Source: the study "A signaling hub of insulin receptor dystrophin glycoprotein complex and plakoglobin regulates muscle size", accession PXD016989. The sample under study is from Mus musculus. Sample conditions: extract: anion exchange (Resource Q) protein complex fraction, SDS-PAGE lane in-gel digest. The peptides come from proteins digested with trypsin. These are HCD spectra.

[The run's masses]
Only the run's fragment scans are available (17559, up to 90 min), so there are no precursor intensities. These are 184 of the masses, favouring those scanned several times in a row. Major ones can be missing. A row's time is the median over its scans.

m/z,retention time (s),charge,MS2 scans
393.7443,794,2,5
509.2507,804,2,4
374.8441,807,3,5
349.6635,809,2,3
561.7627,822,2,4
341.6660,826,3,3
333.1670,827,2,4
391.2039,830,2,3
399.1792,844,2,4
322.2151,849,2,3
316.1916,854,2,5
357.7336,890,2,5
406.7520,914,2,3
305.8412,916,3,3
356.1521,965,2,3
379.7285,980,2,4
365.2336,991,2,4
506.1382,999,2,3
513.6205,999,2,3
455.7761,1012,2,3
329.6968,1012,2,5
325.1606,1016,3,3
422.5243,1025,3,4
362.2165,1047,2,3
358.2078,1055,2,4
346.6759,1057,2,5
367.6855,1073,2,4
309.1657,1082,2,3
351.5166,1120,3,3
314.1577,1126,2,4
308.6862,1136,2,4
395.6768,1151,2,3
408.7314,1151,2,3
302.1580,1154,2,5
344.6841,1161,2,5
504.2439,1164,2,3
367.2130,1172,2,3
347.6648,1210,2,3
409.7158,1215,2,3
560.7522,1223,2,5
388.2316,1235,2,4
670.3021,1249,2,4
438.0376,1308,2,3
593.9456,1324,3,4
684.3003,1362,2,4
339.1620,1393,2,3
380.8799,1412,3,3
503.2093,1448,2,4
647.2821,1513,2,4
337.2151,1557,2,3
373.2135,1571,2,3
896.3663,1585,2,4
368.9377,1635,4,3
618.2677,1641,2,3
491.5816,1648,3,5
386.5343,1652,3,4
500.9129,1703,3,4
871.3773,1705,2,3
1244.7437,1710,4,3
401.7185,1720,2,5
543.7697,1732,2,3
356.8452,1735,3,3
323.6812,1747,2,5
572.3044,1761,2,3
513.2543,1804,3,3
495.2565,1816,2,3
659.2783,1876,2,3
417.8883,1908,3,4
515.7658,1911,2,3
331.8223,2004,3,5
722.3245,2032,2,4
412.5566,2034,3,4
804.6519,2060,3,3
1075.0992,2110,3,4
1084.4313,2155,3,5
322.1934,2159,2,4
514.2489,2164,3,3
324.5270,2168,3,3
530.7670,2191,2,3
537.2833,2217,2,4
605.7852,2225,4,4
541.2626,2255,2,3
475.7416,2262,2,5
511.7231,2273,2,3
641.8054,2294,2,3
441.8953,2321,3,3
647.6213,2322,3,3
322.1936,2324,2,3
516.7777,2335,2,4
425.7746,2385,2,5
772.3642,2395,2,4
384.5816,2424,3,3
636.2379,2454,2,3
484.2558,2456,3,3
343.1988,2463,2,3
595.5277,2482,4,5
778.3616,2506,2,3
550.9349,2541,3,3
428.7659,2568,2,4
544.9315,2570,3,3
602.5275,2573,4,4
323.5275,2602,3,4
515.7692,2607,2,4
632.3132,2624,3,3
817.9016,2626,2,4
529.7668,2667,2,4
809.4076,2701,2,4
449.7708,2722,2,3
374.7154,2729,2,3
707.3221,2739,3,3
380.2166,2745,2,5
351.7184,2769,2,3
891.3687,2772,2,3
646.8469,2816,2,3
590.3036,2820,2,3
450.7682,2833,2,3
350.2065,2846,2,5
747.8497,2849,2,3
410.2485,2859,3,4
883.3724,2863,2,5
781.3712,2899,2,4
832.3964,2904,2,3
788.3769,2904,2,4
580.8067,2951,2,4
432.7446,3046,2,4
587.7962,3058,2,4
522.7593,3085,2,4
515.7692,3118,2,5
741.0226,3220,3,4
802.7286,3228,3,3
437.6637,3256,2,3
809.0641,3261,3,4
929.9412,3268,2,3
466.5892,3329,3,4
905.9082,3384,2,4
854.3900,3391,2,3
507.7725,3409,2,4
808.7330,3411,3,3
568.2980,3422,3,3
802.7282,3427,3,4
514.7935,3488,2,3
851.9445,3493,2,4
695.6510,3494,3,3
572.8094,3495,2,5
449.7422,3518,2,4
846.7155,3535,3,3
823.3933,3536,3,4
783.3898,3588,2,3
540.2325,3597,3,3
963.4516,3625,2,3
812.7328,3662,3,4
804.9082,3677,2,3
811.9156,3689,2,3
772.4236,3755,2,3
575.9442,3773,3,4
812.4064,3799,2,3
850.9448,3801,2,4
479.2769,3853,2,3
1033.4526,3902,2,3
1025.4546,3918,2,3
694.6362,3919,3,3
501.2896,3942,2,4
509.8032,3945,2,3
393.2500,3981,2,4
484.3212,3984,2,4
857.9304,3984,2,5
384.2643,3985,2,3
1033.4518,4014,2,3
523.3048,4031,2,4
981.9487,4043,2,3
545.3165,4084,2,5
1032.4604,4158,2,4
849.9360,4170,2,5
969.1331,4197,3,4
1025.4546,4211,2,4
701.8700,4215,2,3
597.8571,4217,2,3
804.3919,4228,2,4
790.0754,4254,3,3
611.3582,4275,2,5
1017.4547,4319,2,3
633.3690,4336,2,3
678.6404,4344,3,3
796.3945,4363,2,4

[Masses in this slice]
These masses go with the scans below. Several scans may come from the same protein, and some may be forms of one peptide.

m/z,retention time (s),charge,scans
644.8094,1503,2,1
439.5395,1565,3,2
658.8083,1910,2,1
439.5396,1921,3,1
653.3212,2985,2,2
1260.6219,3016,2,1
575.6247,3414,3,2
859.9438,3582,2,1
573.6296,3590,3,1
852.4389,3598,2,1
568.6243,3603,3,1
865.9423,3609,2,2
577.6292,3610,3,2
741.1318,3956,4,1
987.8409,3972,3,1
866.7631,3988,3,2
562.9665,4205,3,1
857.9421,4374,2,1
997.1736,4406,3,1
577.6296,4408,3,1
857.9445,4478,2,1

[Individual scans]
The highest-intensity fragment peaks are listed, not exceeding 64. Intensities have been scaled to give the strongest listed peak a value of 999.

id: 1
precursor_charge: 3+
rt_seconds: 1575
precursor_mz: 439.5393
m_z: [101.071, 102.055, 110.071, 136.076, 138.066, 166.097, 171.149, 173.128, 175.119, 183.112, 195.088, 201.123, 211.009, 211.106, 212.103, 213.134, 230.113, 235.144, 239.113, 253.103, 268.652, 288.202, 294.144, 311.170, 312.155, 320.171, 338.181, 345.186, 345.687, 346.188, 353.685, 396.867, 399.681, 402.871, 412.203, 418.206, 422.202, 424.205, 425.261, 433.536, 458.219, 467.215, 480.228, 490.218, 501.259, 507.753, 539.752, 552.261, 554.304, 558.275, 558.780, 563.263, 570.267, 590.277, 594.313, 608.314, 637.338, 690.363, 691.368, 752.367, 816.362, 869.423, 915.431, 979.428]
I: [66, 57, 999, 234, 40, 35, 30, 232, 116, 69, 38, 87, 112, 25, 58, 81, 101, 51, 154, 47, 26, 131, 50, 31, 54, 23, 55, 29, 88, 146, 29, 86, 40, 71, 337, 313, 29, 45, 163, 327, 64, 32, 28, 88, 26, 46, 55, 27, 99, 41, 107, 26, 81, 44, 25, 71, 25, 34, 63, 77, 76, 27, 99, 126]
Shortlist: {"HTVYS[Formyl]M[Oxidation]EHIR": "very likely, 90%"}
From: Alpha-actinin-3 (Actn3, O88990)
Interpreted peaks:
  102.06 immonium E
  110.07 immonium H
  136.08 immonium Y
  173.13 internal TV-CO
  175.12 y1+
  183.11 internal TV-H2O
  201.12 internal TV
  213.13 y3++
  239.11 b2+
  268.65 y4-H2O++
  288.20 y2+
  320.17 b3-H2O+
  338.18 b3+
  399.68 y6-H2O++
  418.21 p-CH4SO+++
  425.26 y3+
  433.54 p-H2O+++
  458.22 y7-CH4SO++
  490.22 y7++
  507.75 y8-CH4SO++
  539.75 y8++
  554.30 y4+
  558.28 y9-CH4SO++
  590.28 y9++
  637.34 y5-CH4SO+
  752.37 y6-CH4SO+
  816.36 y6+
  915.43 y7-CH4SO+
  979.43 y7+

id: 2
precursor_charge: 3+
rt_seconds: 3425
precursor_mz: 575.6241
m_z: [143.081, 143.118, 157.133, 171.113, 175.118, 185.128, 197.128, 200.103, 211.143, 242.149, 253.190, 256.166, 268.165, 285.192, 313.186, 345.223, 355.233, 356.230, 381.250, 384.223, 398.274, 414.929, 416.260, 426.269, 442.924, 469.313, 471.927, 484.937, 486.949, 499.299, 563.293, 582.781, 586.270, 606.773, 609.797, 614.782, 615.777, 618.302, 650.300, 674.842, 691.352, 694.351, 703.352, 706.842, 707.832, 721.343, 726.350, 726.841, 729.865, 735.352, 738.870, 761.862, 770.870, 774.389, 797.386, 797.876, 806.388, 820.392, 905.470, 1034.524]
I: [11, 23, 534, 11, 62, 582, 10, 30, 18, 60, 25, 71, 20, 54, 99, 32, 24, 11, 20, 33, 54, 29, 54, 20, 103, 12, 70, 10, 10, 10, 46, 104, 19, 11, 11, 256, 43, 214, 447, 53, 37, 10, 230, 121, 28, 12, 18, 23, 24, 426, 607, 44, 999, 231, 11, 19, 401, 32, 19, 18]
Shortlist: {"LAAGLAGSLEEQM[Oxidation]AGLR plus a sodium ion in place of a proton (+21.982 Da), site not determined": "very likely, 90%"}
From: Alpha-actinin-3 (Actn3, O88990)
Interpreted peaks:
  143.08 internal AA
  143.12 internal GL-CO
  157.13 a2+
  171.11 internal GL
  175.12 y1+
  185.13 b2+
  200.10 internal AAG
  242.15 internal AGL
  256.17 b3+
  285.19 a4+
  313.19 b4+
  345.22 y3+
  398.27 a5+
  416.26 y4+
  426.27 b5+
  499.30 y5-CH4SO+
  563.29 y5+
  582.78 y11-CH4SO++
  586.27 y10++
  614.78 y11++
  618.30 y12-CH4SO++
  650.30 y12++
  674.84 y13-CH4SO++
  691.35 y6+
  703.35 y14-CH4SO++
  706.84 y13++
  726.35 y14-H2O++
  726.84 y14-NH3++
  735.35 y14++
  738.87 y15-CH4SO++
  761.86 y15-H2O++
  770.87 y15++
  774.39 y16-CH4SO++
  797.39 y16-H2O++
  797.88 y16-NH3++
  806.39 y16++
  820.39 y7+
  905.47 b10+

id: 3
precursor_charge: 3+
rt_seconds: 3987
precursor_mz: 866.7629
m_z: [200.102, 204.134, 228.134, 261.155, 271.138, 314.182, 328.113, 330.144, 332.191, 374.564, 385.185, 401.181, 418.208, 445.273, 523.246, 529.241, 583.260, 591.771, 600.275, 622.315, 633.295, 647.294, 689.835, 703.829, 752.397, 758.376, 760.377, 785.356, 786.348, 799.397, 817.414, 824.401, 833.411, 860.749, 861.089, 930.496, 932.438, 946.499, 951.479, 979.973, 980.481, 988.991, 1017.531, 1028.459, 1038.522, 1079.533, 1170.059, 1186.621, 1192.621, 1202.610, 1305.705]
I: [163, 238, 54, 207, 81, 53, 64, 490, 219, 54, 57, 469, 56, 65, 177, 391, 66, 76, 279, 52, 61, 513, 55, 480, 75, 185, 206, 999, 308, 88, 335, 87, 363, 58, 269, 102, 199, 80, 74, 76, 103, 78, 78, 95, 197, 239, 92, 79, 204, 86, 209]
Shortlist: {"S[Formyl]NIDRLEGDHQLLQESLVFDNK": "long shot, 25%", "other": "likely, 75%"}
From: Alpha-actinin-3 (Actn3, O88990), if the peptide is right
Interpreted peaks:
  261.16 y2+
  523.25 y4+
  583.26 b10++
  622.32 y5+
  647.29 b11++
  703.83 b12++
  760.38 b13++
  824.40 b14++
  860.75 p-H2O+++
  861.09 p-NH3+++
  932.44 b16++
  951.48 y8+
  979.97 b17-H2O++
  980.48 b17-NH3++
  988.99 b17++
  1028.46 b9+
  1038.52 b18++
  1079.53 y9+
  1192.62 y10+
  1305.71 y11+

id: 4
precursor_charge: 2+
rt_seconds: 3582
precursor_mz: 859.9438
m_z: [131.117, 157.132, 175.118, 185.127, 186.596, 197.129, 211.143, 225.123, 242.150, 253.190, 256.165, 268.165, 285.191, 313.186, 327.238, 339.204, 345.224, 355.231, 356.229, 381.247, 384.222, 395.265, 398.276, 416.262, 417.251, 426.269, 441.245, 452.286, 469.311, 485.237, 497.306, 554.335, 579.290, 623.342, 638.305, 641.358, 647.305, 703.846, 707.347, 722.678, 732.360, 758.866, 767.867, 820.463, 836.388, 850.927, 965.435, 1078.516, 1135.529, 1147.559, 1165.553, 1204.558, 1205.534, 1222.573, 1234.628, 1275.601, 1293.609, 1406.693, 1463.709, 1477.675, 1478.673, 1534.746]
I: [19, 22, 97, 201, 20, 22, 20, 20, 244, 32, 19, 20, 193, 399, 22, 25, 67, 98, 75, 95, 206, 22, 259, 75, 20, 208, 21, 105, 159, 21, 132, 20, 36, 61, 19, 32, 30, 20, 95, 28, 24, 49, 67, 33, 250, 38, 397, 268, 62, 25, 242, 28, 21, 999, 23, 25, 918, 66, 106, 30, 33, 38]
Relative to scan 2, the neutral mass is about 5.98 Da lighter. The peaks in common include scan 2's b2+, b3+, b4+, b5+, y1+, y3+ and y4+. Moved by the same mass, divided by the ion's charge: that scan's y12++ to 647.31, y13++ to 703.85, y14++ to 732.36.
Shortlist: {"LAAGLAGSLEEQM[Dioxidation]AGLR": "very likely, 90%"}
From: Alpha-actinin-3 (Actn3, O88990)
Interpreted peaks:
  157.13 a2+
  175.12 y1+
  185.13 b2+
  242.15 internal AGL
  256.17 b3+
  285.19 a4+
  313.19 b4+
  345.22 y3+
  398.28 a5+
  416.26 y4+
  426.27 b5+
  469.31 a6+
  497.31 b6+
  579.29 y5+
  623.34 b8-H2O+
  638.31 y12-H2O++
  641.36 b8+
  647.31 y12++
  703.85 y13++
  707.35 y6+
  732.36 y14++
  758.87 y15-H2O++
  836.39 y7+
  850.93 p-H2O++
  965.44 y8+
  1078.52 y9+
  1165.55 y10+
  1204.56 y11-H2O+
  1205.53 y11-NH3+
  1222.57 y11+
  1275.60 y12-H2O+
  1293.61 y12+
  1406.69 y13+
  1463.71 y14+
  1534.75 y15+

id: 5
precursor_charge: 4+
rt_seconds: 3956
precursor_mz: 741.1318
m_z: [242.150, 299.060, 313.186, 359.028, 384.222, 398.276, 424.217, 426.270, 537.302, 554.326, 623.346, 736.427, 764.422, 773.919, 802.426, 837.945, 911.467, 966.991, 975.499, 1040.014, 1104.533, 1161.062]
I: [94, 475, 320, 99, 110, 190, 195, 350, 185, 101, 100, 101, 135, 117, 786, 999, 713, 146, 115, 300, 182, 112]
Shortlist: {"LAAGLAGSLEEQM[Oxidation]AGLRQQEQNIINYK": "near certain, 99%"}
From: Alpha-actinin-3 (Actn3, O88990)
Interpreted peaks:
  242.15 internal AGL
  313.19 b4+
  398.28 a5+
  424.22 y3+
  426.27 b5+
  537.30 y4+
  554.33 b7+
  623.35 b8-H2O+
  736.43 b9-H2O+
  764.42 y6+
  773.92 y12++
  802.43 y13++
  837.95 y14++
  911.47 y15++
  966.99 y16-NH3++
  975.50 y16++
  1040.01 y17++
  1104.53 y18++

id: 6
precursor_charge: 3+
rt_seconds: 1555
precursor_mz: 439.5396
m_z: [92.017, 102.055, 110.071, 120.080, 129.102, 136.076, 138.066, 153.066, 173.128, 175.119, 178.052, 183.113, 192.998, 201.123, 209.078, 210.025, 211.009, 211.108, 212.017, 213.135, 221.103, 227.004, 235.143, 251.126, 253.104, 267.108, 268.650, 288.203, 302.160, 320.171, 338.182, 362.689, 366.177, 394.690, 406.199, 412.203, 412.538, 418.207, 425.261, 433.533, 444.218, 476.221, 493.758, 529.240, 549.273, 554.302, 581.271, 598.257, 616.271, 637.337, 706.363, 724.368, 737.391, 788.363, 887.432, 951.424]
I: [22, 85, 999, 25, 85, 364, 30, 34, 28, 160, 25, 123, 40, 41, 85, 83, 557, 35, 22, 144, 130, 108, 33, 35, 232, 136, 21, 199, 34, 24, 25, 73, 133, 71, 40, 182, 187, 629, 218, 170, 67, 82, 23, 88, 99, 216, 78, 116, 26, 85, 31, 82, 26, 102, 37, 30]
Same precursor as scan 1 and at about the same time. A modification may sit on another residue here, which would move the fragments between the two sites. Recurring here: scan 1's y1+, y2+, y3+, y3++ and y4+.
Shortlist: {"HT[Formyl]VYSM[Oxidation]EHIR": "likely, 75%", "[Formyl]-HTVYSM[Oxidation]EHIR": "long shot, 15%"}
Too few site-determining ions to place the modification firmly.
From: Alpha-actinin-3 (Actn3, O88990)
Interpreted peaks, assuming the first:
  102.06 immonium E
  110.07 immonium H
  136.08 immonium Y
  175.12 y1+
  213.14 y3++
  267.11 b2+
  268.65 y4-H2O++
  288.20 y2+
  338.18 a3+
  362.69 y6-CH4SO++
  366.18 b3+
  394.69 y6++
  418.21 p-CH4SO+++
  425.26 y3+
  433.53 p-H2O+++
  444.22 y7-CH4SO++
  476.22 y7++
  529.24 b4+
  554.30 y4+
  581.27 y9-H2O++
  598.26 b5-H2O+
  616.27 b5+
  637.34 y5-CH4SO+
  724.37 y6-CH4SO+
  788.36 y6+
  887.43 y7-CH4SO+
  951.42 y7+

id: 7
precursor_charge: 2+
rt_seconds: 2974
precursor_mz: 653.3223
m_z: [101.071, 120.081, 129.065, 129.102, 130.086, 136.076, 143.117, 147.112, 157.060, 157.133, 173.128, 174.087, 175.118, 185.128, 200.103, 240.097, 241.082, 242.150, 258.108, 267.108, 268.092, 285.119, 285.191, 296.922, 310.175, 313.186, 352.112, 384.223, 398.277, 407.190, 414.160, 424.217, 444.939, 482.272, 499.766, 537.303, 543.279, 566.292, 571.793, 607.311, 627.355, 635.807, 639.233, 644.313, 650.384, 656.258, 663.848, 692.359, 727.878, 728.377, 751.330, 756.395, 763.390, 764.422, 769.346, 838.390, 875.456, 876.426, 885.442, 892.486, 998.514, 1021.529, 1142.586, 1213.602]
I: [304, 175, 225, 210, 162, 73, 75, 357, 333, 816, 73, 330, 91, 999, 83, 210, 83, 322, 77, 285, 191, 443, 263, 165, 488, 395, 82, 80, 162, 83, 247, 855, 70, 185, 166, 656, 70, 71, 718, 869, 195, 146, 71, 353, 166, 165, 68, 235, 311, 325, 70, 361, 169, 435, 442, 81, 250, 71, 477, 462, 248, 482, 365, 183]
Against scan 5, the neutral mass is about 1655.87 Da lighter. Shared peaks include that scan's y3+, y4+ and y6+.
Shortlist: {"[Formyl]-QQEQNIINYK": "very likely, 90%"}
From: Alpha-actinin-3 (Actn3, O88990)
Interpreted peaks:
  101.07 immonium Q
  129.07 a1+
  129.10 y1-H2O+
  130.09 y1-NH3+
  136.08 immonium Y
  147.11 y1+
  157.06 b1+
  240.10 internal QE-H2O
  258.11 internal QE
  267.11 b2-H2O+
  268.09 b2-NH3+
  285.12 b2+
  310.18 y2+
  407.19 y3-NH3+
  414.16 b3+
  424.22 y3+
  537.30 y4+
  566.29 y9-H2O++
  639.23 b5-NH3+
  644.31 p-H2O++
  650.38 y5+
  656.26 b5+
  751.33 b6-H2O+
  764.42 y6+
  769.35 b6+
  875.46 y7-NH3+
  892.49 y7+
  1021.53 y8+

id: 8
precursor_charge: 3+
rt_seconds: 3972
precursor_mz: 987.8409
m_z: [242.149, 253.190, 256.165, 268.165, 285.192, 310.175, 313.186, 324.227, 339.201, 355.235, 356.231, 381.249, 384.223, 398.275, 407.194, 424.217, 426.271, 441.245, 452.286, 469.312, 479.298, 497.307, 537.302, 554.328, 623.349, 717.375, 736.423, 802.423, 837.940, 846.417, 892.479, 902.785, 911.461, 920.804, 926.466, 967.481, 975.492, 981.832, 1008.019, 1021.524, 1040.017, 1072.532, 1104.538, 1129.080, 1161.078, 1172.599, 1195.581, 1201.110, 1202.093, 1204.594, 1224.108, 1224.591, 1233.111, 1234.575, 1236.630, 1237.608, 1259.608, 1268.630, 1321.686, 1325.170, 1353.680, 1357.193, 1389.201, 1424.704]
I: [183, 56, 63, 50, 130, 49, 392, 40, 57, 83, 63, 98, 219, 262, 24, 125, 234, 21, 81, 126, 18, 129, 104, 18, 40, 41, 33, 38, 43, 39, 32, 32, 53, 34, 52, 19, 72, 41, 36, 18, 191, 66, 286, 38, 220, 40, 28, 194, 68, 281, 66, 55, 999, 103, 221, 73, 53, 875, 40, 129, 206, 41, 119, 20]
Same neutral mass as scan 5, at another charge and at about the same time. The peaks in common include that scan's y3+, y4+, y13++, y14++, y15++, y16++, y17++ and y18++.
Shortlist: {"LAAGLAGSLEEQM[Oxidation]AGLRQQEQNIINYK": "near certain, 99%"}
From: Alpha-actinin-3 (Actn3, O88990)
Interpreted peaks:
  242.15 internal AGL
  256.17 b3+
  285.19 a4+
  310.18 y2+
  313.19 b4+
  398.28 a5+
  407.19 y3-NH3+
  424.22 y3+
  426.27 b5+
  469.31 a6+
  479.30 b6-H2O+
  497.31 b6+
  537.30 y4+
  554.33 b7+
  623.35 b8-H2O+
  717.38 y11++
  736.42 b9-H2O+
  802.42 y13++
  837.94 y14++
  892.48 y7+
  902.79 y24+++
  911.46 y15++
  926.47 y25+++
  975.49 y16++
  981.83 p-H2O+++
  1008.02 y17-CH4SO++
  1021.52 y8+
  1040.02 y17++
  1072.53 y18-CH4SO++
  1104.54 y18++
  1129.08 y19-CH4SO++
  1161.08 y19++
  1172.60 y20-CH4SO++
  1195.58 y20-H2O++
  1201.11 y21-CH4SO++
  1204.59 y20++
  1224.11 y21-H2O++
  1224.59 y21-NH3++
  1233.11 y21++
  1236.63 y22-CH4SO++
  1259.61 y22-H2O++
  1268.63 y22++
  1321.69 y24-CH4SO++
  1325.17 y23++
  1353.68 y24++
  1357.19 y25-CH4SO++
  1389.20 y25++
  1424.70 y26++

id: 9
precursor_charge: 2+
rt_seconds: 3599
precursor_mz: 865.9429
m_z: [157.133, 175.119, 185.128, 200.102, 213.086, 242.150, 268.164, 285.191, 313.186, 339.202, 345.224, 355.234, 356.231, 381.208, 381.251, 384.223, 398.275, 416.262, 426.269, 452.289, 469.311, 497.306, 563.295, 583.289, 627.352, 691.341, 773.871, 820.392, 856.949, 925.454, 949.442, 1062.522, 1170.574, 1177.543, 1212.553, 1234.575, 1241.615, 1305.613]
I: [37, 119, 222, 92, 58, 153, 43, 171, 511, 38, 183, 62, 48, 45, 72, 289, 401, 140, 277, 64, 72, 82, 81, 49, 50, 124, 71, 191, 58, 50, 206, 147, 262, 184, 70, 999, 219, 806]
Against scan 2, this peptide measures about 6.02 Da heavier. Shared peaks include scan 2's b2+, b4+, b5+, y1+, y3+, y4+, y5+ and y7+. Shifted by that mass, divided by the ion's charge: that scan's y15++ to 773.87.
Shortlist: {"LAAGLAGS[Formyl]LEEQM[Oxidation]AGLR": "very likely, 90%"}
From: Alpha-actinin-3 (Actn3, O88990)
Interpreted peaks:
  157.13 a2+
  175.12 y1+
  185.13 b2+
  200.10 internal AAG
  242.15 internal AGL
  285.19 a4+
  313.19 b4+
  345.22 y3+
  398.28 a5+
  416.26 y4+
  426.27 b5+
  469.31 a6+
  497.31 b6+
  563.30 y5+
  627.35 y6-CH4SO+
  773.87 y15++
  820.39 y7+
  949.44 y8+
  1062.52 y9+
  1170.57 y11-CH4SO+
  1177.54 y10+
  1234.58 y11+
  1241.62 y12-CH4SO+
  1305.61 y12+

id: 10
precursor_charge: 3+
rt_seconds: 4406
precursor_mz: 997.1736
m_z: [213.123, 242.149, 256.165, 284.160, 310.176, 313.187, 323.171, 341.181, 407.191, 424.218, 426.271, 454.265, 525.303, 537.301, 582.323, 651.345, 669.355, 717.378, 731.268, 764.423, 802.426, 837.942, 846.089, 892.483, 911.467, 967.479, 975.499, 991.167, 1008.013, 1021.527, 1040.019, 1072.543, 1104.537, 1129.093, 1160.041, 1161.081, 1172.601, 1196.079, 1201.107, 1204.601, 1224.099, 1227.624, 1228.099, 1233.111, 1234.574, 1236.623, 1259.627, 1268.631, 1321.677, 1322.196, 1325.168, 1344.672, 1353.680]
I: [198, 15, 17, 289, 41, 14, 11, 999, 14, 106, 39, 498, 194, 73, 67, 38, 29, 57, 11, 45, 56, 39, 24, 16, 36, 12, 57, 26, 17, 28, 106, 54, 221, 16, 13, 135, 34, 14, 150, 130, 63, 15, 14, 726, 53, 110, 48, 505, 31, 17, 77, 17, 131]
Against scan 8, this peptide measures about 28.00 Da heavier. Shared peaks include that scan's y17++, y18++, y19++, y20++, y21++, y22++, y23++ and y24++. Shifted by that mass: that scan's b3+ to 284.16, b4+ to 341.18, b5+ to 454.27, b6+ to 525.30, b7+ to 582.32.
Shortlist: {"[Formyl]-LAAGLAGSLEEQM[Oxidation]AGLRQQEQNIINYK": "very likely, 90%"}
From: Alpha-actinin-3 (Actn3, O88990)
Interpreted peaks:
  213.12 b2+
  242.15 internal AGL
  256.17 a3+
  284.16 b3+
  310.18 y2+
  313.19 a4+
  323.17 b4-H2O+
  341.18 b4+
  407.19 y3-NH3+
  424.22 y3+
  426.27 a5+
  454.27 b5+
  525.30 b6+
  537.30 y4+
  582.32 b7+
  651.35 b8-H2O+
  669.36 b8+
  717.38 y11++
  764.42 y6+
  802.43 y13++
  837.94 y14++
  892.48 y7+
  975.50 y16++
  991.17 p-H2O+++
  1008.01 y17-CH4SO++
  1021.53 y8+
  1040.02 y17++
  1072.54 y18-CH4SO++
  1104.54 y18++
  1161.08 y19++
  1172.60 y20-CH4SO++
  1196.08 y20-NH3++
  1201.11 y21-CH4SO++
  1204.60 y20++
  1224.10 y21-H2O++
  1233.11 y21++
  1236.62 y22-CH4SO++
  1259.63 y10-H2O+
  1268.63 y22++
  1321.68 y24-CH4SO++
  1325.17 y23++
  1344.67 y24-H2O++
  1353.68 y24++

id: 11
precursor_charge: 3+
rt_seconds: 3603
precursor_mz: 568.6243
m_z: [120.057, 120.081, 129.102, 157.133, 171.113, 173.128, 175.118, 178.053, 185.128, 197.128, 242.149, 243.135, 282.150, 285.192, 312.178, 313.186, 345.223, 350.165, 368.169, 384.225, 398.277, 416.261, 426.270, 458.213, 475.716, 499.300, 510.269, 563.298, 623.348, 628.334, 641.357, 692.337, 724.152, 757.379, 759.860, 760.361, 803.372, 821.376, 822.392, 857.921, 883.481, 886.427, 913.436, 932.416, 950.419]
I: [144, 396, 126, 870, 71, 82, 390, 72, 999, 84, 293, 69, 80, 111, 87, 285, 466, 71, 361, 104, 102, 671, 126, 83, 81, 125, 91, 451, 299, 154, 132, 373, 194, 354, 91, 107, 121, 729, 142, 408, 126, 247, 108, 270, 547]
Against scan 2, the neutral mass is about 21.00 Da lighter. Recurring here: scan 2's b2+, b4+, b5+, y1+, y3+, y4+ and y5+. Moved by the same mass, divided by the ion's charge: scan 2's y15++ to 760.36.
Shortlist: {"LAAGLAGSLEEQ[Deamidated]M[Oxidation]AGLR": "near certain, 99%"}
From: Alpha-actinin-3 (Actn3, O88990)
Interpreted peaks:
  157.13 a2+
  171.11 internal GL
  175.12 y1+
  185.13 b2+
  242.15 internal AGL
  243.14 internal LE
  282.15 y5++
  285.19 a4+
  313.19 b4+
  345.22 y3+
  398.28 a5+
  416.26 y4+
  426.27 b5+
  475.72 y8++
  499.30 y5-CH4SO+
  563.30 y5+
  623.35 b8-H2O+
  628.33 y6-CH4SO+
  641.36 b8+
  692.34 y6+
  757.38 y7-CH4SO+
  760.36 y15++
  803.37 y7-H2O+
  821.38 y7+
  883.48 b10+
  886.43 y8-CH4SO+
  932.42 y8-H2O+
  950.42 y8+

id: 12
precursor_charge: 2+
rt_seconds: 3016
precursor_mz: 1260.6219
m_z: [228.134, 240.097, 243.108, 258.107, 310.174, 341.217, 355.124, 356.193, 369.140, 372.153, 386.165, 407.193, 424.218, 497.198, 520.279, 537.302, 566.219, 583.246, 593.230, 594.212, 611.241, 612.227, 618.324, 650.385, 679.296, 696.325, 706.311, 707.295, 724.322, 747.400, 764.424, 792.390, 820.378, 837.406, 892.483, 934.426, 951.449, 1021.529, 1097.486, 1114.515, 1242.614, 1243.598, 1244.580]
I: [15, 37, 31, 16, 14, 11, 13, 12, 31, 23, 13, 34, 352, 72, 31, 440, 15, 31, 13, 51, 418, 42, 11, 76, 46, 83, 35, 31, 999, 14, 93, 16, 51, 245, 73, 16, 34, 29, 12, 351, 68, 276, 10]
Compared with scan 5, the neutral mass is about 441.27 Da lighter. Recurring here: scan 5's y3+, y4+ and y6+.
Shortlist: {"AGSLEEQMAGLRQQEQNIINYK": "very likely, 90%"}
From: Alpha-actinin-3 (Actn3, O88990)
Interpreted peaks:
  310.17 y2+
  341.22 internal NII
  356.19 internal QNI
  386.17 internal QQE
  407.19 y3-NH3+
  424.22 y3+
  520.28 y4-NH3+
  537.30 y4+
  650.39 y5+
  747.40 y6-NH3+
  764.42 y6+
  892.48 y7+
  1021.53 y8+
  1243.60 b12+

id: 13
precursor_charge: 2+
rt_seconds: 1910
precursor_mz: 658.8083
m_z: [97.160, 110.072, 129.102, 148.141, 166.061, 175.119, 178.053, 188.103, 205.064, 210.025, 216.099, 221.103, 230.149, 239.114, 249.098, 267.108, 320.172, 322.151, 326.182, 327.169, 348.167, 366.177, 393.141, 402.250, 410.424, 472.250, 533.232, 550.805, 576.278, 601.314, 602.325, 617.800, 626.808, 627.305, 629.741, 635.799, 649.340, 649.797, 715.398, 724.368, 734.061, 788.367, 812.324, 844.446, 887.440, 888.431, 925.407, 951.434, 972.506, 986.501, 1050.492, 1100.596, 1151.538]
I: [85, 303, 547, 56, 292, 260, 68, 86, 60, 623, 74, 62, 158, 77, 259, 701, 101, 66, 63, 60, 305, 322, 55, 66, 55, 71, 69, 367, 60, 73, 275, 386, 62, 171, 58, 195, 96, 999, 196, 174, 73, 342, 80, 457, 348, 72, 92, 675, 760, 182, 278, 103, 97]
Shortlist: {"[Formyl]-HTVYSM[Oxidation]EHIR": "likely, 75%", "other": "long shot, 25%"}
From: Alpha-actinin-3 (Actn3, O88990), if the peptide is right
Interpreted peaks:
  110.07 immonium H
  166.06 b1+
  175.12 y1+
  239.11 a2+
  249.10 b2-H2O+
  267.11 b2+
  348.17 b3-H2O+
  366.18 b3+
  576.28 y9++
  626.81 p-CH4SO++
  649.80 p-H2O++
  724.37 y6-CH4SO+
  788.37 y6+
  887.44 y7-CH4SO+
  951.43 y7+
  986.50 y8-CH4SO+

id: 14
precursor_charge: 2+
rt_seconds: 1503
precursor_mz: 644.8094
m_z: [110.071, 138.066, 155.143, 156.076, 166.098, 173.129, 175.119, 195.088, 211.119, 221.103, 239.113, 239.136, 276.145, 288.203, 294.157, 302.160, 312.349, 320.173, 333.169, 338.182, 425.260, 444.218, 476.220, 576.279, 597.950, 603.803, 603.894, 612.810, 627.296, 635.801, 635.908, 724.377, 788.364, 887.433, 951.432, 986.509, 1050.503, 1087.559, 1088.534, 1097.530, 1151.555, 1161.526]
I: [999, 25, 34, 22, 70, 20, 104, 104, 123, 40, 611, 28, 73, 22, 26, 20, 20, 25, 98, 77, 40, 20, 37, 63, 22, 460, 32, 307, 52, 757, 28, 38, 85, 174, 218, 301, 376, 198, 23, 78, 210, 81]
Relative to scan 1, this peptide measures about 27.99 Da lighter. Recurring here: scan 1's b2+, b3+, y1+, y2+ and y3+. Moved by the same mass, divided by the ion's charge: scan 1's y6+ to 788.36, y7+ to 951.43, y7++ to 476.22, y9++ to 576.28.
Shortlist: {"HTVYSM[Oxidation]EHIR": "near certain, 99%"}
From: Alpha-actinin-3 (Actn3, O88990)
Interpreted peaks:
  110.07 immonium H
  175.12 y1+
  211.12 a2+
  221.10 b2-H2O+
  239.11 b2+
  288.20 y2+
  320.17 b3-H2O+
  338.18 b3+
  425.26 y3+
  476.22 y7++
  576.28 y9++
  612.81 p-CH4SO++
  635.80 p-H2O++
  724.38 y6-CH4SO+
  788.36 y6+
  887.43 y7-CH4SO+
  951.43 y7+
  986.51 y8-CH4SO+
  1050.50 y8+
  1087.56 y9-CH4SO+
  1151.56 y9+

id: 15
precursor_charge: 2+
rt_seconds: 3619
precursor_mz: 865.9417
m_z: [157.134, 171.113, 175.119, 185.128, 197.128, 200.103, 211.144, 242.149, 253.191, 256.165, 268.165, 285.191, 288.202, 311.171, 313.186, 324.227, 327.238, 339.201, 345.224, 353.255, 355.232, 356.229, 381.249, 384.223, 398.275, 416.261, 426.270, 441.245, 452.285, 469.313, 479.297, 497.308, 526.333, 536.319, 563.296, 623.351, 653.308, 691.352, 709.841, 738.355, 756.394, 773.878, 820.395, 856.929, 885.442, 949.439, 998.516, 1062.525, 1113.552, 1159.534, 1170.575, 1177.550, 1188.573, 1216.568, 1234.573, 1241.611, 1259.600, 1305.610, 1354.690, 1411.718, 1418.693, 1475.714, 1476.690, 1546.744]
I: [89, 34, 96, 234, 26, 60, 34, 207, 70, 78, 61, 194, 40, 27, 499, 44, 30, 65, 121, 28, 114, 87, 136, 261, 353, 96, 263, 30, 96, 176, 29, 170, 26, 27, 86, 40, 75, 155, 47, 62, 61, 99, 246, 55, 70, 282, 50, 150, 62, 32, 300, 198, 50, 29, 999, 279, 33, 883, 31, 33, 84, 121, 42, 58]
The same precursor as scan 9 and at about the same time. The peaks in common include that scan's y5+, y7+, y8+, y9+, y10+, y11+, y12+ and y15++.
Shortlist: {"LAAGLAGS[Formyl]LEEQM[Oxidation]AGLR": "very likely, 90%"}
From: Alpha-actinin-3 (Actn3, O88990)
Interpreted peaks:
  157.13 a2+
  171.11 internal GL
  175.12 y1+
  185.13 b2+
  200.10 internal AAG
  242.15 internal AGL
  256.17 b3+
  285.19 a4+
  288.20 y2+
  313.19 b4+
  345.22 y3+
  398.28 a5+
  416.26 y4+
  426.27 b5+
  469.31 a6+
  479.30 b6-H2O+
  497.31 b6+
  536.32 b7-H2O+
  563.30 y5+
  653.31 y12++
  691.35 y6+
  738.36 y14++
  756.39 y7-CH4SO+
  773.88 y15++
  820.40 y7+
  856.93 p-H2O++
  885.44 y8-CH4SO+
  949.44 y8+
  1062.53 y9+
  1113.55 y10-CH4SO+
  1159.53 y10-H2O+
  1170.58 y11-CH4SO+
  1177.55 y10+
  1216.57 y11-H2O+
  1234.57 y11+
  1241.61 y12-CH4SO+
  1305.61 y12+
  1354.69 y13-CH4SO+
  1411.72 y14-CH4SO+
  1418.69 y13+
  1475.71 y14+
  1546.74 y15+

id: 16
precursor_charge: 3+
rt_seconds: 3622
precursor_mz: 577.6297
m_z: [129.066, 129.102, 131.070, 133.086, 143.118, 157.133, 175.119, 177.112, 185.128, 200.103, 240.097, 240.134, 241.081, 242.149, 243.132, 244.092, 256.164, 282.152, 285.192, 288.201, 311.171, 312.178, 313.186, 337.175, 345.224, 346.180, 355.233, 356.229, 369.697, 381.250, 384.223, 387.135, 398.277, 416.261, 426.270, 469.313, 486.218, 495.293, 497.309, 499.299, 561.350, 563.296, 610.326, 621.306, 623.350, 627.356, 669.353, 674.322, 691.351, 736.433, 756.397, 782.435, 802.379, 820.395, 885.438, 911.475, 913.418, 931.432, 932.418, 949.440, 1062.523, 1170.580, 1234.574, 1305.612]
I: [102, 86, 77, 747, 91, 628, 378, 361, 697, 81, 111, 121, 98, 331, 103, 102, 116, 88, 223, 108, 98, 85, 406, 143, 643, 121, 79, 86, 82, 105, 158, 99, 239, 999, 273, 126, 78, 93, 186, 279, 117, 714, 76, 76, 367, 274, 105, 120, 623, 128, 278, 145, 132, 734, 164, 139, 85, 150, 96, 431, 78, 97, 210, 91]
The same neutral mass as scan 15, in a different charge state and at about the same time. Shared peaks include that scan's y4+, y5+, y6+, y7+, y8+, y9+, y11+ and y12+.
Shortlist: {"LAAGLAGS[Formyl]LEEQM[Oxidation]AGLR": "very likely, 85%", "other": "long shot, 15%"}
From: Alpha-actinin-3 (Actn3, O88990)
Interpreted peaks:
  129.07 internal AG
  157.13 a2+
  175.12 y1+
  185.13 b2+
  200.10 internal AAG
  242.15 internal AGL
  243.13 internal LE
  244.09 internal AGS[Formyl]
  256.16 b3+
  282.15 y5++
  285.19 a4+
  288.20 y2+
  313.19 b4+
  345.22 y3+
  346.18 y6++
  398.28 a5+
  416.26 y4+
  426.27 b5+
  469.31 a6+
  497.31 b6+
  499.30 y5-CH4SO+
  563.30 y5+
  627.36 y6-CH4SO+
  669.35 b8+
  674.32 y6-NH3+
  691.35 y6+
  756.40 y7-CH4SO+
  782.44 b9+
  802.38 y7-H2O+
  820.40 y7+
  885.44 y8-CH4SO+
  911.48 b10+
  931.43 y8-H2O+
  932.42 y8-NH3+
  949.44 y8+
  1062.52 y9+
  1170.58 y11-CH4SO+
  1234.57 y11+
  1305.61 y12+

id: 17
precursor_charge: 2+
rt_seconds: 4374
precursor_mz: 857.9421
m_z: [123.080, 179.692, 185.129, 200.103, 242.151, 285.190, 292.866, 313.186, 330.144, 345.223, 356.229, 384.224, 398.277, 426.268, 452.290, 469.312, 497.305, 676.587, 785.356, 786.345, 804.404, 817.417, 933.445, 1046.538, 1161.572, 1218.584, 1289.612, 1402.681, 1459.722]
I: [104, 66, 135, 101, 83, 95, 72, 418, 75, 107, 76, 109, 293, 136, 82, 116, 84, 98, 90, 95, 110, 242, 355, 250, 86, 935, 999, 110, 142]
Compared with scan 16, the neutral mass is about 16.00 Da lighter. The peaks in common include that scan's b2+, b4+, b5+, b6+ and y3+. Shifted by that mass: that scan's y7+ to 804.40, y8+ to 933.45, y9+ to 1046.54, y11+ to 1218.58, y12+ to 1289.61.
Shortlist: {"LAAGLAGS[Formyl]LEEQMAGLR": "very likely, 90%"}
From: Alpha-actinin-3 (Actn3, O88990)
Interpreted peaks:
  185.13 b2+
  200.10 internal AAG
  242.15 internal AGL
  285.19 a4+
  313.19 b4+
  345.22 y3+
  398.28 a5+
  426.27 b5+
  469.31 a6+
  497.31 b6+
  804.40 y7+
  933.45 y8+
  1046.54 y9+
  1161.57 y10+
  1218.58 y11+
  1289.61 y12+
  1402.68 y13+
  1459.72 y14+

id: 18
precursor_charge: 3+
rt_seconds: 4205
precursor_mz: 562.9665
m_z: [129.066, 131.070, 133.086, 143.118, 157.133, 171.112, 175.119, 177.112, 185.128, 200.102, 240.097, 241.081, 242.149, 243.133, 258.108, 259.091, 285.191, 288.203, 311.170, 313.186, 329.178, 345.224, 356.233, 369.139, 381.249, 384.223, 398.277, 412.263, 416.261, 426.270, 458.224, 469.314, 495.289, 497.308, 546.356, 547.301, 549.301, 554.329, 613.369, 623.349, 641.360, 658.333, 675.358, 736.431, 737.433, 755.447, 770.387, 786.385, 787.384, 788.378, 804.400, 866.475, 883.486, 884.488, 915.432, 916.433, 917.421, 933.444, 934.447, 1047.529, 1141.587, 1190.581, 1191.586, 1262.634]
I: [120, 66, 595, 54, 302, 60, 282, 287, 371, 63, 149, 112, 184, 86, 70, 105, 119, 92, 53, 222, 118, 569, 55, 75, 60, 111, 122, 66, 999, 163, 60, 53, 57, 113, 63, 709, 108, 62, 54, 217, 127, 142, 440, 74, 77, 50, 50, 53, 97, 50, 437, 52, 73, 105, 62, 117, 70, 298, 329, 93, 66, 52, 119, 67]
Relative to scan 17, the neutral mass is about 27.99 Da lighter. Shared peaks include that scan's b2+, b4+, b5+, b6+, y3+, y7+ and y8+. Shifted by that mass: scan 17's y11+ to 1190.58.
Shortlist: {"LAAGLAGSLEEQMAGLR": "near certain, 99%"}
From: Alpha-actinin-3 (Actn3, O88990)
Interpreted peaks:
  129.07 internal AG
  143.12 internal GL-CO
  157.13 a2+
  171.11 internal GL
  175.12 y1+
  185.13 b2+
  200.10 internal AAG
  240.10 internal EQ-H2O
  241.08 internal EE-H2O
  242.15 internal AGL
  243.13 internal LE
  258.11 internal EQ
  259.09 internal EE
  285.19 a4+
  288.20 y2+
  313.19 b4+
  345.22 y3+
  398.28 a5+
  416.26 y4+
  426.27 b5+
  458.22 y8-H2O++
  469.31 a6+
  497.31 b6+
  547.30 y5+
  554.33 b7+
  613.37 a8+
  623.35 b8-H2O+
  641.36 b8+
  658.33 y6-NH3+
  675.36 y6+
  736.43 b9-H2O+
  786.39 y7-H2O+
  804.40 y7+
  883.49 b10+
  915.43 y8-H2O+
  933.44 y8+
  934.45 y8+ isotope
  1190.58 y11+

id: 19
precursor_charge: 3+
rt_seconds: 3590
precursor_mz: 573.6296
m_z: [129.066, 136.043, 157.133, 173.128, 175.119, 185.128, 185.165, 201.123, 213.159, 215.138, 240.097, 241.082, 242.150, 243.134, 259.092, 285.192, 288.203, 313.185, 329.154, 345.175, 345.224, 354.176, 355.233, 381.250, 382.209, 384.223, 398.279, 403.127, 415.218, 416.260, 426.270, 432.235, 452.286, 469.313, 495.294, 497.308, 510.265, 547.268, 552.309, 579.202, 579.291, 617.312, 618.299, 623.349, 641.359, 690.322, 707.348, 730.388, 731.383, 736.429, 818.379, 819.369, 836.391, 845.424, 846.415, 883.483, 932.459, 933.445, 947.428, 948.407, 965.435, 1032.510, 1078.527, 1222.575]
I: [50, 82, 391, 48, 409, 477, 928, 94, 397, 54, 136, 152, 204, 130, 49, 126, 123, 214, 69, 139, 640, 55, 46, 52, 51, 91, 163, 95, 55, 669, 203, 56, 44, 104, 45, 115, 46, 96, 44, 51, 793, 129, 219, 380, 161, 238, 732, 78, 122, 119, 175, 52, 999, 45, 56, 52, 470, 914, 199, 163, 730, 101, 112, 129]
Same neutral mass as scan 4, at another charge and at about the same time. The peaks in common include that scan's y3+, y4+, y5+, y6+, y7+, y8+, y9+ and y11+.
Shortlist: {"LAAGLAGSLEEQM[Dioxidation]AGLR": "very likely, 90%"}
From: Alpha-actinin-3 (Actn3, O88990)
Interpreted peaks:
  129.07 internal AG
  157.13 a2+
  173.13 internal SL-CO
  175.12 y1+
  185.13 b2+
  201.12 internal SL
  215.14 internal LE-CO
  241.08 internal EE-H2O
  242.15 internal AGL
  243.13 internal LE
  259.09 internal EE
  285.19 a4+
  288.20 y2+
  313.19 b4+
  345.22 y3+
  354.18 y6++
  416.26 y4+
  426.27 b5+
  469.31 a6+
  497.31 b6+
  579.29 y5+
  623.35 b8-H2O+
  641.36 b8+
  690.32 y6-NH3+
  707.35 y6+
  736.43 b9-H2O+
  818.38 y7-H2O+
  819.37 y7-NH3+
  836.39 y7+
  883.48 b10+
  947.43 y8-H2O+
  948.41 y8-NH3+
  965.44 y8+
  1078.53 y9+
  1222.58 y11+

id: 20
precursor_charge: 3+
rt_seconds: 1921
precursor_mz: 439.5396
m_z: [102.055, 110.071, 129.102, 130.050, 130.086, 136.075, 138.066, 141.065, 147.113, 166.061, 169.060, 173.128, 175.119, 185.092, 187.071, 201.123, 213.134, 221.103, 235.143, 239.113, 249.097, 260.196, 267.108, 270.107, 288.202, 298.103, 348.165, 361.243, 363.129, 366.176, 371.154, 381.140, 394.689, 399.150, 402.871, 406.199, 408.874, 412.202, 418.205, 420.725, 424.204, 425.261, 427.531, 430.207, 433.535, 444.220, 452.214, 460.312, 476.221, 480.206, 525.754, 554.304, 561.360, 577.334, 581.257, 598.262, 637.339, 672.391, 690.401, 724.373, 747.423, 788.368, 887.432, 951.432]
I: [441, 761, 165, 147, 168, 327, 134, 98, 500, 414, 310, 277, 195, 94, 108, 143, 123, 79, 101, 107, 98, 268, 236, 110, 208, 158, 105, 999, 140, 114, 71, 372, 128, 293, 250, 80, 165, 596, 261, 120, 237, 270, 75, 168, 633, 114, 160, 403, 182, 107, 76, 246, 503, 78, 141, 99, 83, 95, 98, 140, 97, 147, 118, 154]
The same precursor as scan 1, but 6 min later. A modification may sit on another residue here, which would move the fragments between the two sites. Recurring here: that scan's y1+, y2+, y3+, y3++ and y4+.
Shortlist: {"[Formyl]-HTVYSM[Oxidation]EHIR": "toss-up, 60%", "HT[Formyl]VYSM[Oxidation]EHIR": "long shot, 25%", "other": "long shot, 15%"}
Too few site-determining ions to place the modification firmly.
From: Alpha-actinin-3 (Actn3, O88990)
Interpreted peaks, assuming the first:
  102.06 immonium E
  110.07 immonium H
  136.08 immonium Y
  138.07 a1+
  166.06 b1+
  175.12 y1+
  213.13 y3++
  239.11 a2+
  249.10 b2-H2O+
  267.11 b2+
  288.20 y2+
  348.17 b3-H2O+
  366.18 b3+
  394.69 y6++
  418.21 p-CH4SO+++
  425.26 y3+
  433.54 p-H2O+++
  444.22 y7-CH4SO++
  476.22 y7++
  525.75 y8++
  554.30 y4+
  598.26 b5-H2O+
  637.34 y5-CH4SO+
  724.37 y6-CH4SO+
  788.37 y6+
  887.43 y7-CH4SO+
  951.43 y7+

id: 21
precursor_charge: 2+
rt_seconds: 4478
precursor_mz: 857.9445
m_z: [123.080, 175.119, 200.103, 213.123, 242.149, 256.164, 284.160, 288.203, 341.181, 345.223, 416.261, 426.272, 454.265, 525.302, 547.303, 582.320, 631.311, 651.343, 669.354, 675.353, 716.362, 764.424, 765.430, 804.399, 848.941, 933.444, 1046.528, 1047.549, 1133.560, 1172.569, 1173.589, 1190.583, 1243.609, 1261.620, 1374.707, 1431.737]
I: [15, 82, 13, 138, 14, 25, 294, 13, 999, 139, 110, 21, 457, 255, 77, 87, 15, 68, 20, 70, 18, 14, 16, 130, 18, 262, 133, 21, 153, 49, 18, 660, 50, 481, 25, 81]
The same precursor as scan 17, but 2 min later. A modification may sit on another residue here, which would move the fragments between the two sites. The peaks in common include scan 17's y3+, y7+, y8+ and y9+.
Shortlist: {"[Formyl]-LAAGLAGSLEEQMAGLR": "very likely, 90%"}
From: Alpha-actinin-3 (Actn3, O88990)
Interpreted peaks:
  175.12 y1+
  200.10 internal AAG
  213.12 b2+
  242.15 internal AGL
  256.16 a3+
  284.16 b3+
  288.20 y2+
  341.18 b4+
  345.22 y3+
  416.26 y4+
  426.27 a5+
  454.27 b5+
  525.30 b6+
  547.30 y5+
  582.32 b7+
  631.31 y12++
  651.34 b8-H2O+
  669.35 b8+
  675.35 y6+
  716.36 y14++
  764.42 b9-H2O+
  804.40 y7+
  848.94 p-H2O++
  933.44 y8+
  1046.53 y9+
  1133.56 y10+
  1172.57 y11-H2O+
  1190.58 y11+
  1243.61 y12-H2O+
  1261.62 y12+
  1374.71 y13+
  1431.74 y14+

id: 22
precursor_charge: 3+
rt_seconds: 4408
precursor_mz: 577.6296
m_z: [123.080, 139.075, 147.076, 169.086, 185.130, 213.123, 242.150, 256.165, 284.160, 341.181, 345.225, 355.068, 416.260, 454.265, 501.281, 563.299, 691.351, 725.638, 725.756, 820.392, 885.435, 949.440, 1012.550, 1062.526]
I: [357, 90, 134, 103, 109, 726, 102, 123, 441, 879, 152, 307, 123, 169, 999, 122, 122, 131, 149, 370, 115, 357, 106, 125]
Same precursor as scan 16, but 13 min later. A modification may sit on another residue here, which would move the fragments between the two sites. The peaks in common include that scan's y3+, y4+, y5+, y6+, y7+, y8+ and y9+.
Shortlist: {"[Formyl]-LAAGLAGSLEEQM[Oxidation]AGLR": "very likely, 90%"}
From: Alpha-actinin-3 (Actn3, O88990)
Interpreted peaks:
  185.13 a2+
  213.12 b2+
  242.15 internal AGL
  256.17 a3+
  284.16 b3+
  341.18 b4+
  345.23 y3+
  416.26 y4+
  454.27 b5+
  563.30 y5+
  691.35 y6+
  820.39 y7+
  885.44 y8-CH4SO+
  949.44 y8+
  1062.53 y9+

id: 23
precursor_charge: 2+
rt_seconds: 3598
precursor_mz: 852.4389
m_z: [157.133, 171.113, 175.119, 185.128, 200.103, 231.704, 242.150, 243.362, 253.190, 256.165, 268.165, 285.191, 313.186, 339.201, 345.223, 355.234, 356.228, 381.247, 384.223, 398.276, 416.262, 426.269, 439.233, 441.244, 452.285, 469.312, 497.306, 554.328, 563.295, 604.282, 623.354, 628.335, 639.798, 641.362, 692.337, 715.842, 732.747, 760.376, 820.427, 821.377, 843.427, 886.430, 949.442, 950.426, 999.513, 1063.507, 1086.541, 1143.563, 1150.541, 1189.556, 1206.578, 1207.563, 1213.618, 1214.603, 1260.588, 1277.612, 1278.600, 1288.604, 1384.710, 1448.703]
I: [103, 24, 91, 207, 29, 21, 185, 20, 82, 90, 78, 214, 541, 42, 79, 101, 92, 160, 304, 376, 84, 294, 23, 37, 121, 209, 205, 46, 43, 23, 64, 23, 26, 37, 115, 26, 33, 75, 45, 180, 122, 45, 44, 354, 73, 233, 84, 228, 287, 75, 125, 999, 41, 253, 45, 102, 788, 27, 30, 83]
The same neutral mass as scan 11, in a different charge state and at about the same time. Shared peaks include that scan's y1+, y3+, y4+, y5+, y6+, y7+, y8+ and y15++.
Shortlist: {"LAAGLAGSLEEQ[Deamidated]M[Oxidation]AGLR": "near certain, 99%"}
From: Alpha-actinin-3 (Actn3, O88990)
Interpreted peaks:
  157.13 a2+
  171.11 internal GL
  175.12 y1+
  185.13 b2+
  200.10 internal AAG
  242.15 internal AGL
  256.17 b3+
  285.19 a4+
  313.19 b4+
  345.22 y3+
  398.28 a5+
  416.26 y4+
  426.27 b5+
  469.31 a6+
  497.31 b6+
  554.33 b7+
  563.30 y5+
  604.28 y11++
  623.35 b8-H2O+
  639.80 y12++
  641.36 b8+
  692.34 y6+
  715.84 y14-H2O++
  760.38 y15++
  821.38 y7+
  843.43 p-H2O++
  886.43 y8-CH4SO+
  950.43 y8+
  999.51 y9-CH4SO+
  1063.51 y9+
  1086.54 y10-CH4SO+
  1143.56 y11-CH4SO+
  1150.54 y10+
  1189.56 y11-H2O+
  1207.56 y11+
  1214.60 y12-CH4SO+
  1260.59 y12-H2O+
  1278.60 y12+
  1288.60 b13+
  1384.71 y14-CH4SO+
  1448.70 y14+

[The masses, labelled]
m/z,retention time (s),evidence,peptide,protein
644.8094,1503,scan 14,HTVYSM[Oxidation]EHIR,Actn3
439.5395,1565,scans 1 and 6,HTVYS[Formyl]M[Oxidation]EHIR,Actn3
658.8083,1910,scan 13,[Formyl]-HTVYSM[Oxidation]EHIR (uncertain),"Actn3, if the peptide is right"
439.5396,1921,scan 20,[Formyl]-HTVYSM[Oxidation]EHIR (site uncertain),Actn3
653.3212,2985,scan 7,[Formyl]-QQEQNIINYK,Actn3
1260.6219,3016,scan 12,AGSLEEQMAGLRQQEQNIINYK,Actn3
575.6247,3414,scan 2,"LAAGLAGSLEEQM[Oxidation]AGLR, carrying a sodium ion in place of a proton (+21.982 Da) at an undetermined site",Actn3
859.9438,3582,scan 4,LAAGLAGSLEEQM[Dioxidation]AGLR,Actn3
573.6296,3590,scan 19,LAAGLAGSLEEQM[Dioxidation]AGLR,Actn3
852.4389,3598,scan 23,LAAGLAGSLEEQ[Deamidated]M[Oxidation]AGLR,Actn3
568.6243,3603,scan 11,LAAGLAGSLEEQ[Deamidated]M[Oxidation]AGLR,Actn3
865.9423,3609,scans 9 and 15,LAAGLAGS[Formyl]LEEQM[Oxidation]AGLR,Actn3
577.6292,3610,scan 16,LAAGLAGS[Formyl]LEEQM[Oxidation]AGLR,Actn3
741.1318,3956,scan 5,LAAGLAGSLEEQM[Oxidation]AGLRQQEQNIINYK,Actn3
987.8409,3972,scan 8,LAAGLAGSLEEQM[Oxidation]AGLRQQEQNIINYK,Actn3
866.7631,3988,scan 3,S[Formyl]NIDRLEGDHQLLQESLVFDNK (only a guess),"Actn3, if the peptide is right"
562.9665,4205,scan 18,LAAGLAGSLEEQMAGLR,Actn3
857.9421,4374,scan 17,LAAGLAGS[Formyl]LEEQMAGLR,Actn3
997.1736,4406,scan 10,[Formyl]-LAAGLAGSLEEQM[Oxidation]AGLRQQEQNIINYK,Actn3
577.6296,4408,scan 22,[Formyl]-LAAGLAGSLEEQM[Oxidation]AGLR,Actn3
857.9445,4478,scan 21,[Formyl]-LAAGLAGSLEEQMAGLR,Actn3

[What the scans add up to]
- Scans 1, 2, 4, 5, 6, 7, 8, 9, 10, 11, 12, 14, 15, 16, 17, 18, 19, 20, 21, 22 and 23: 5 peptides of Alpha-actinin-3 (Actn3, O88990). These scans cover residues 669-695 and 718-727 of its 900 residues. Scans 3 and 13 may belong here too.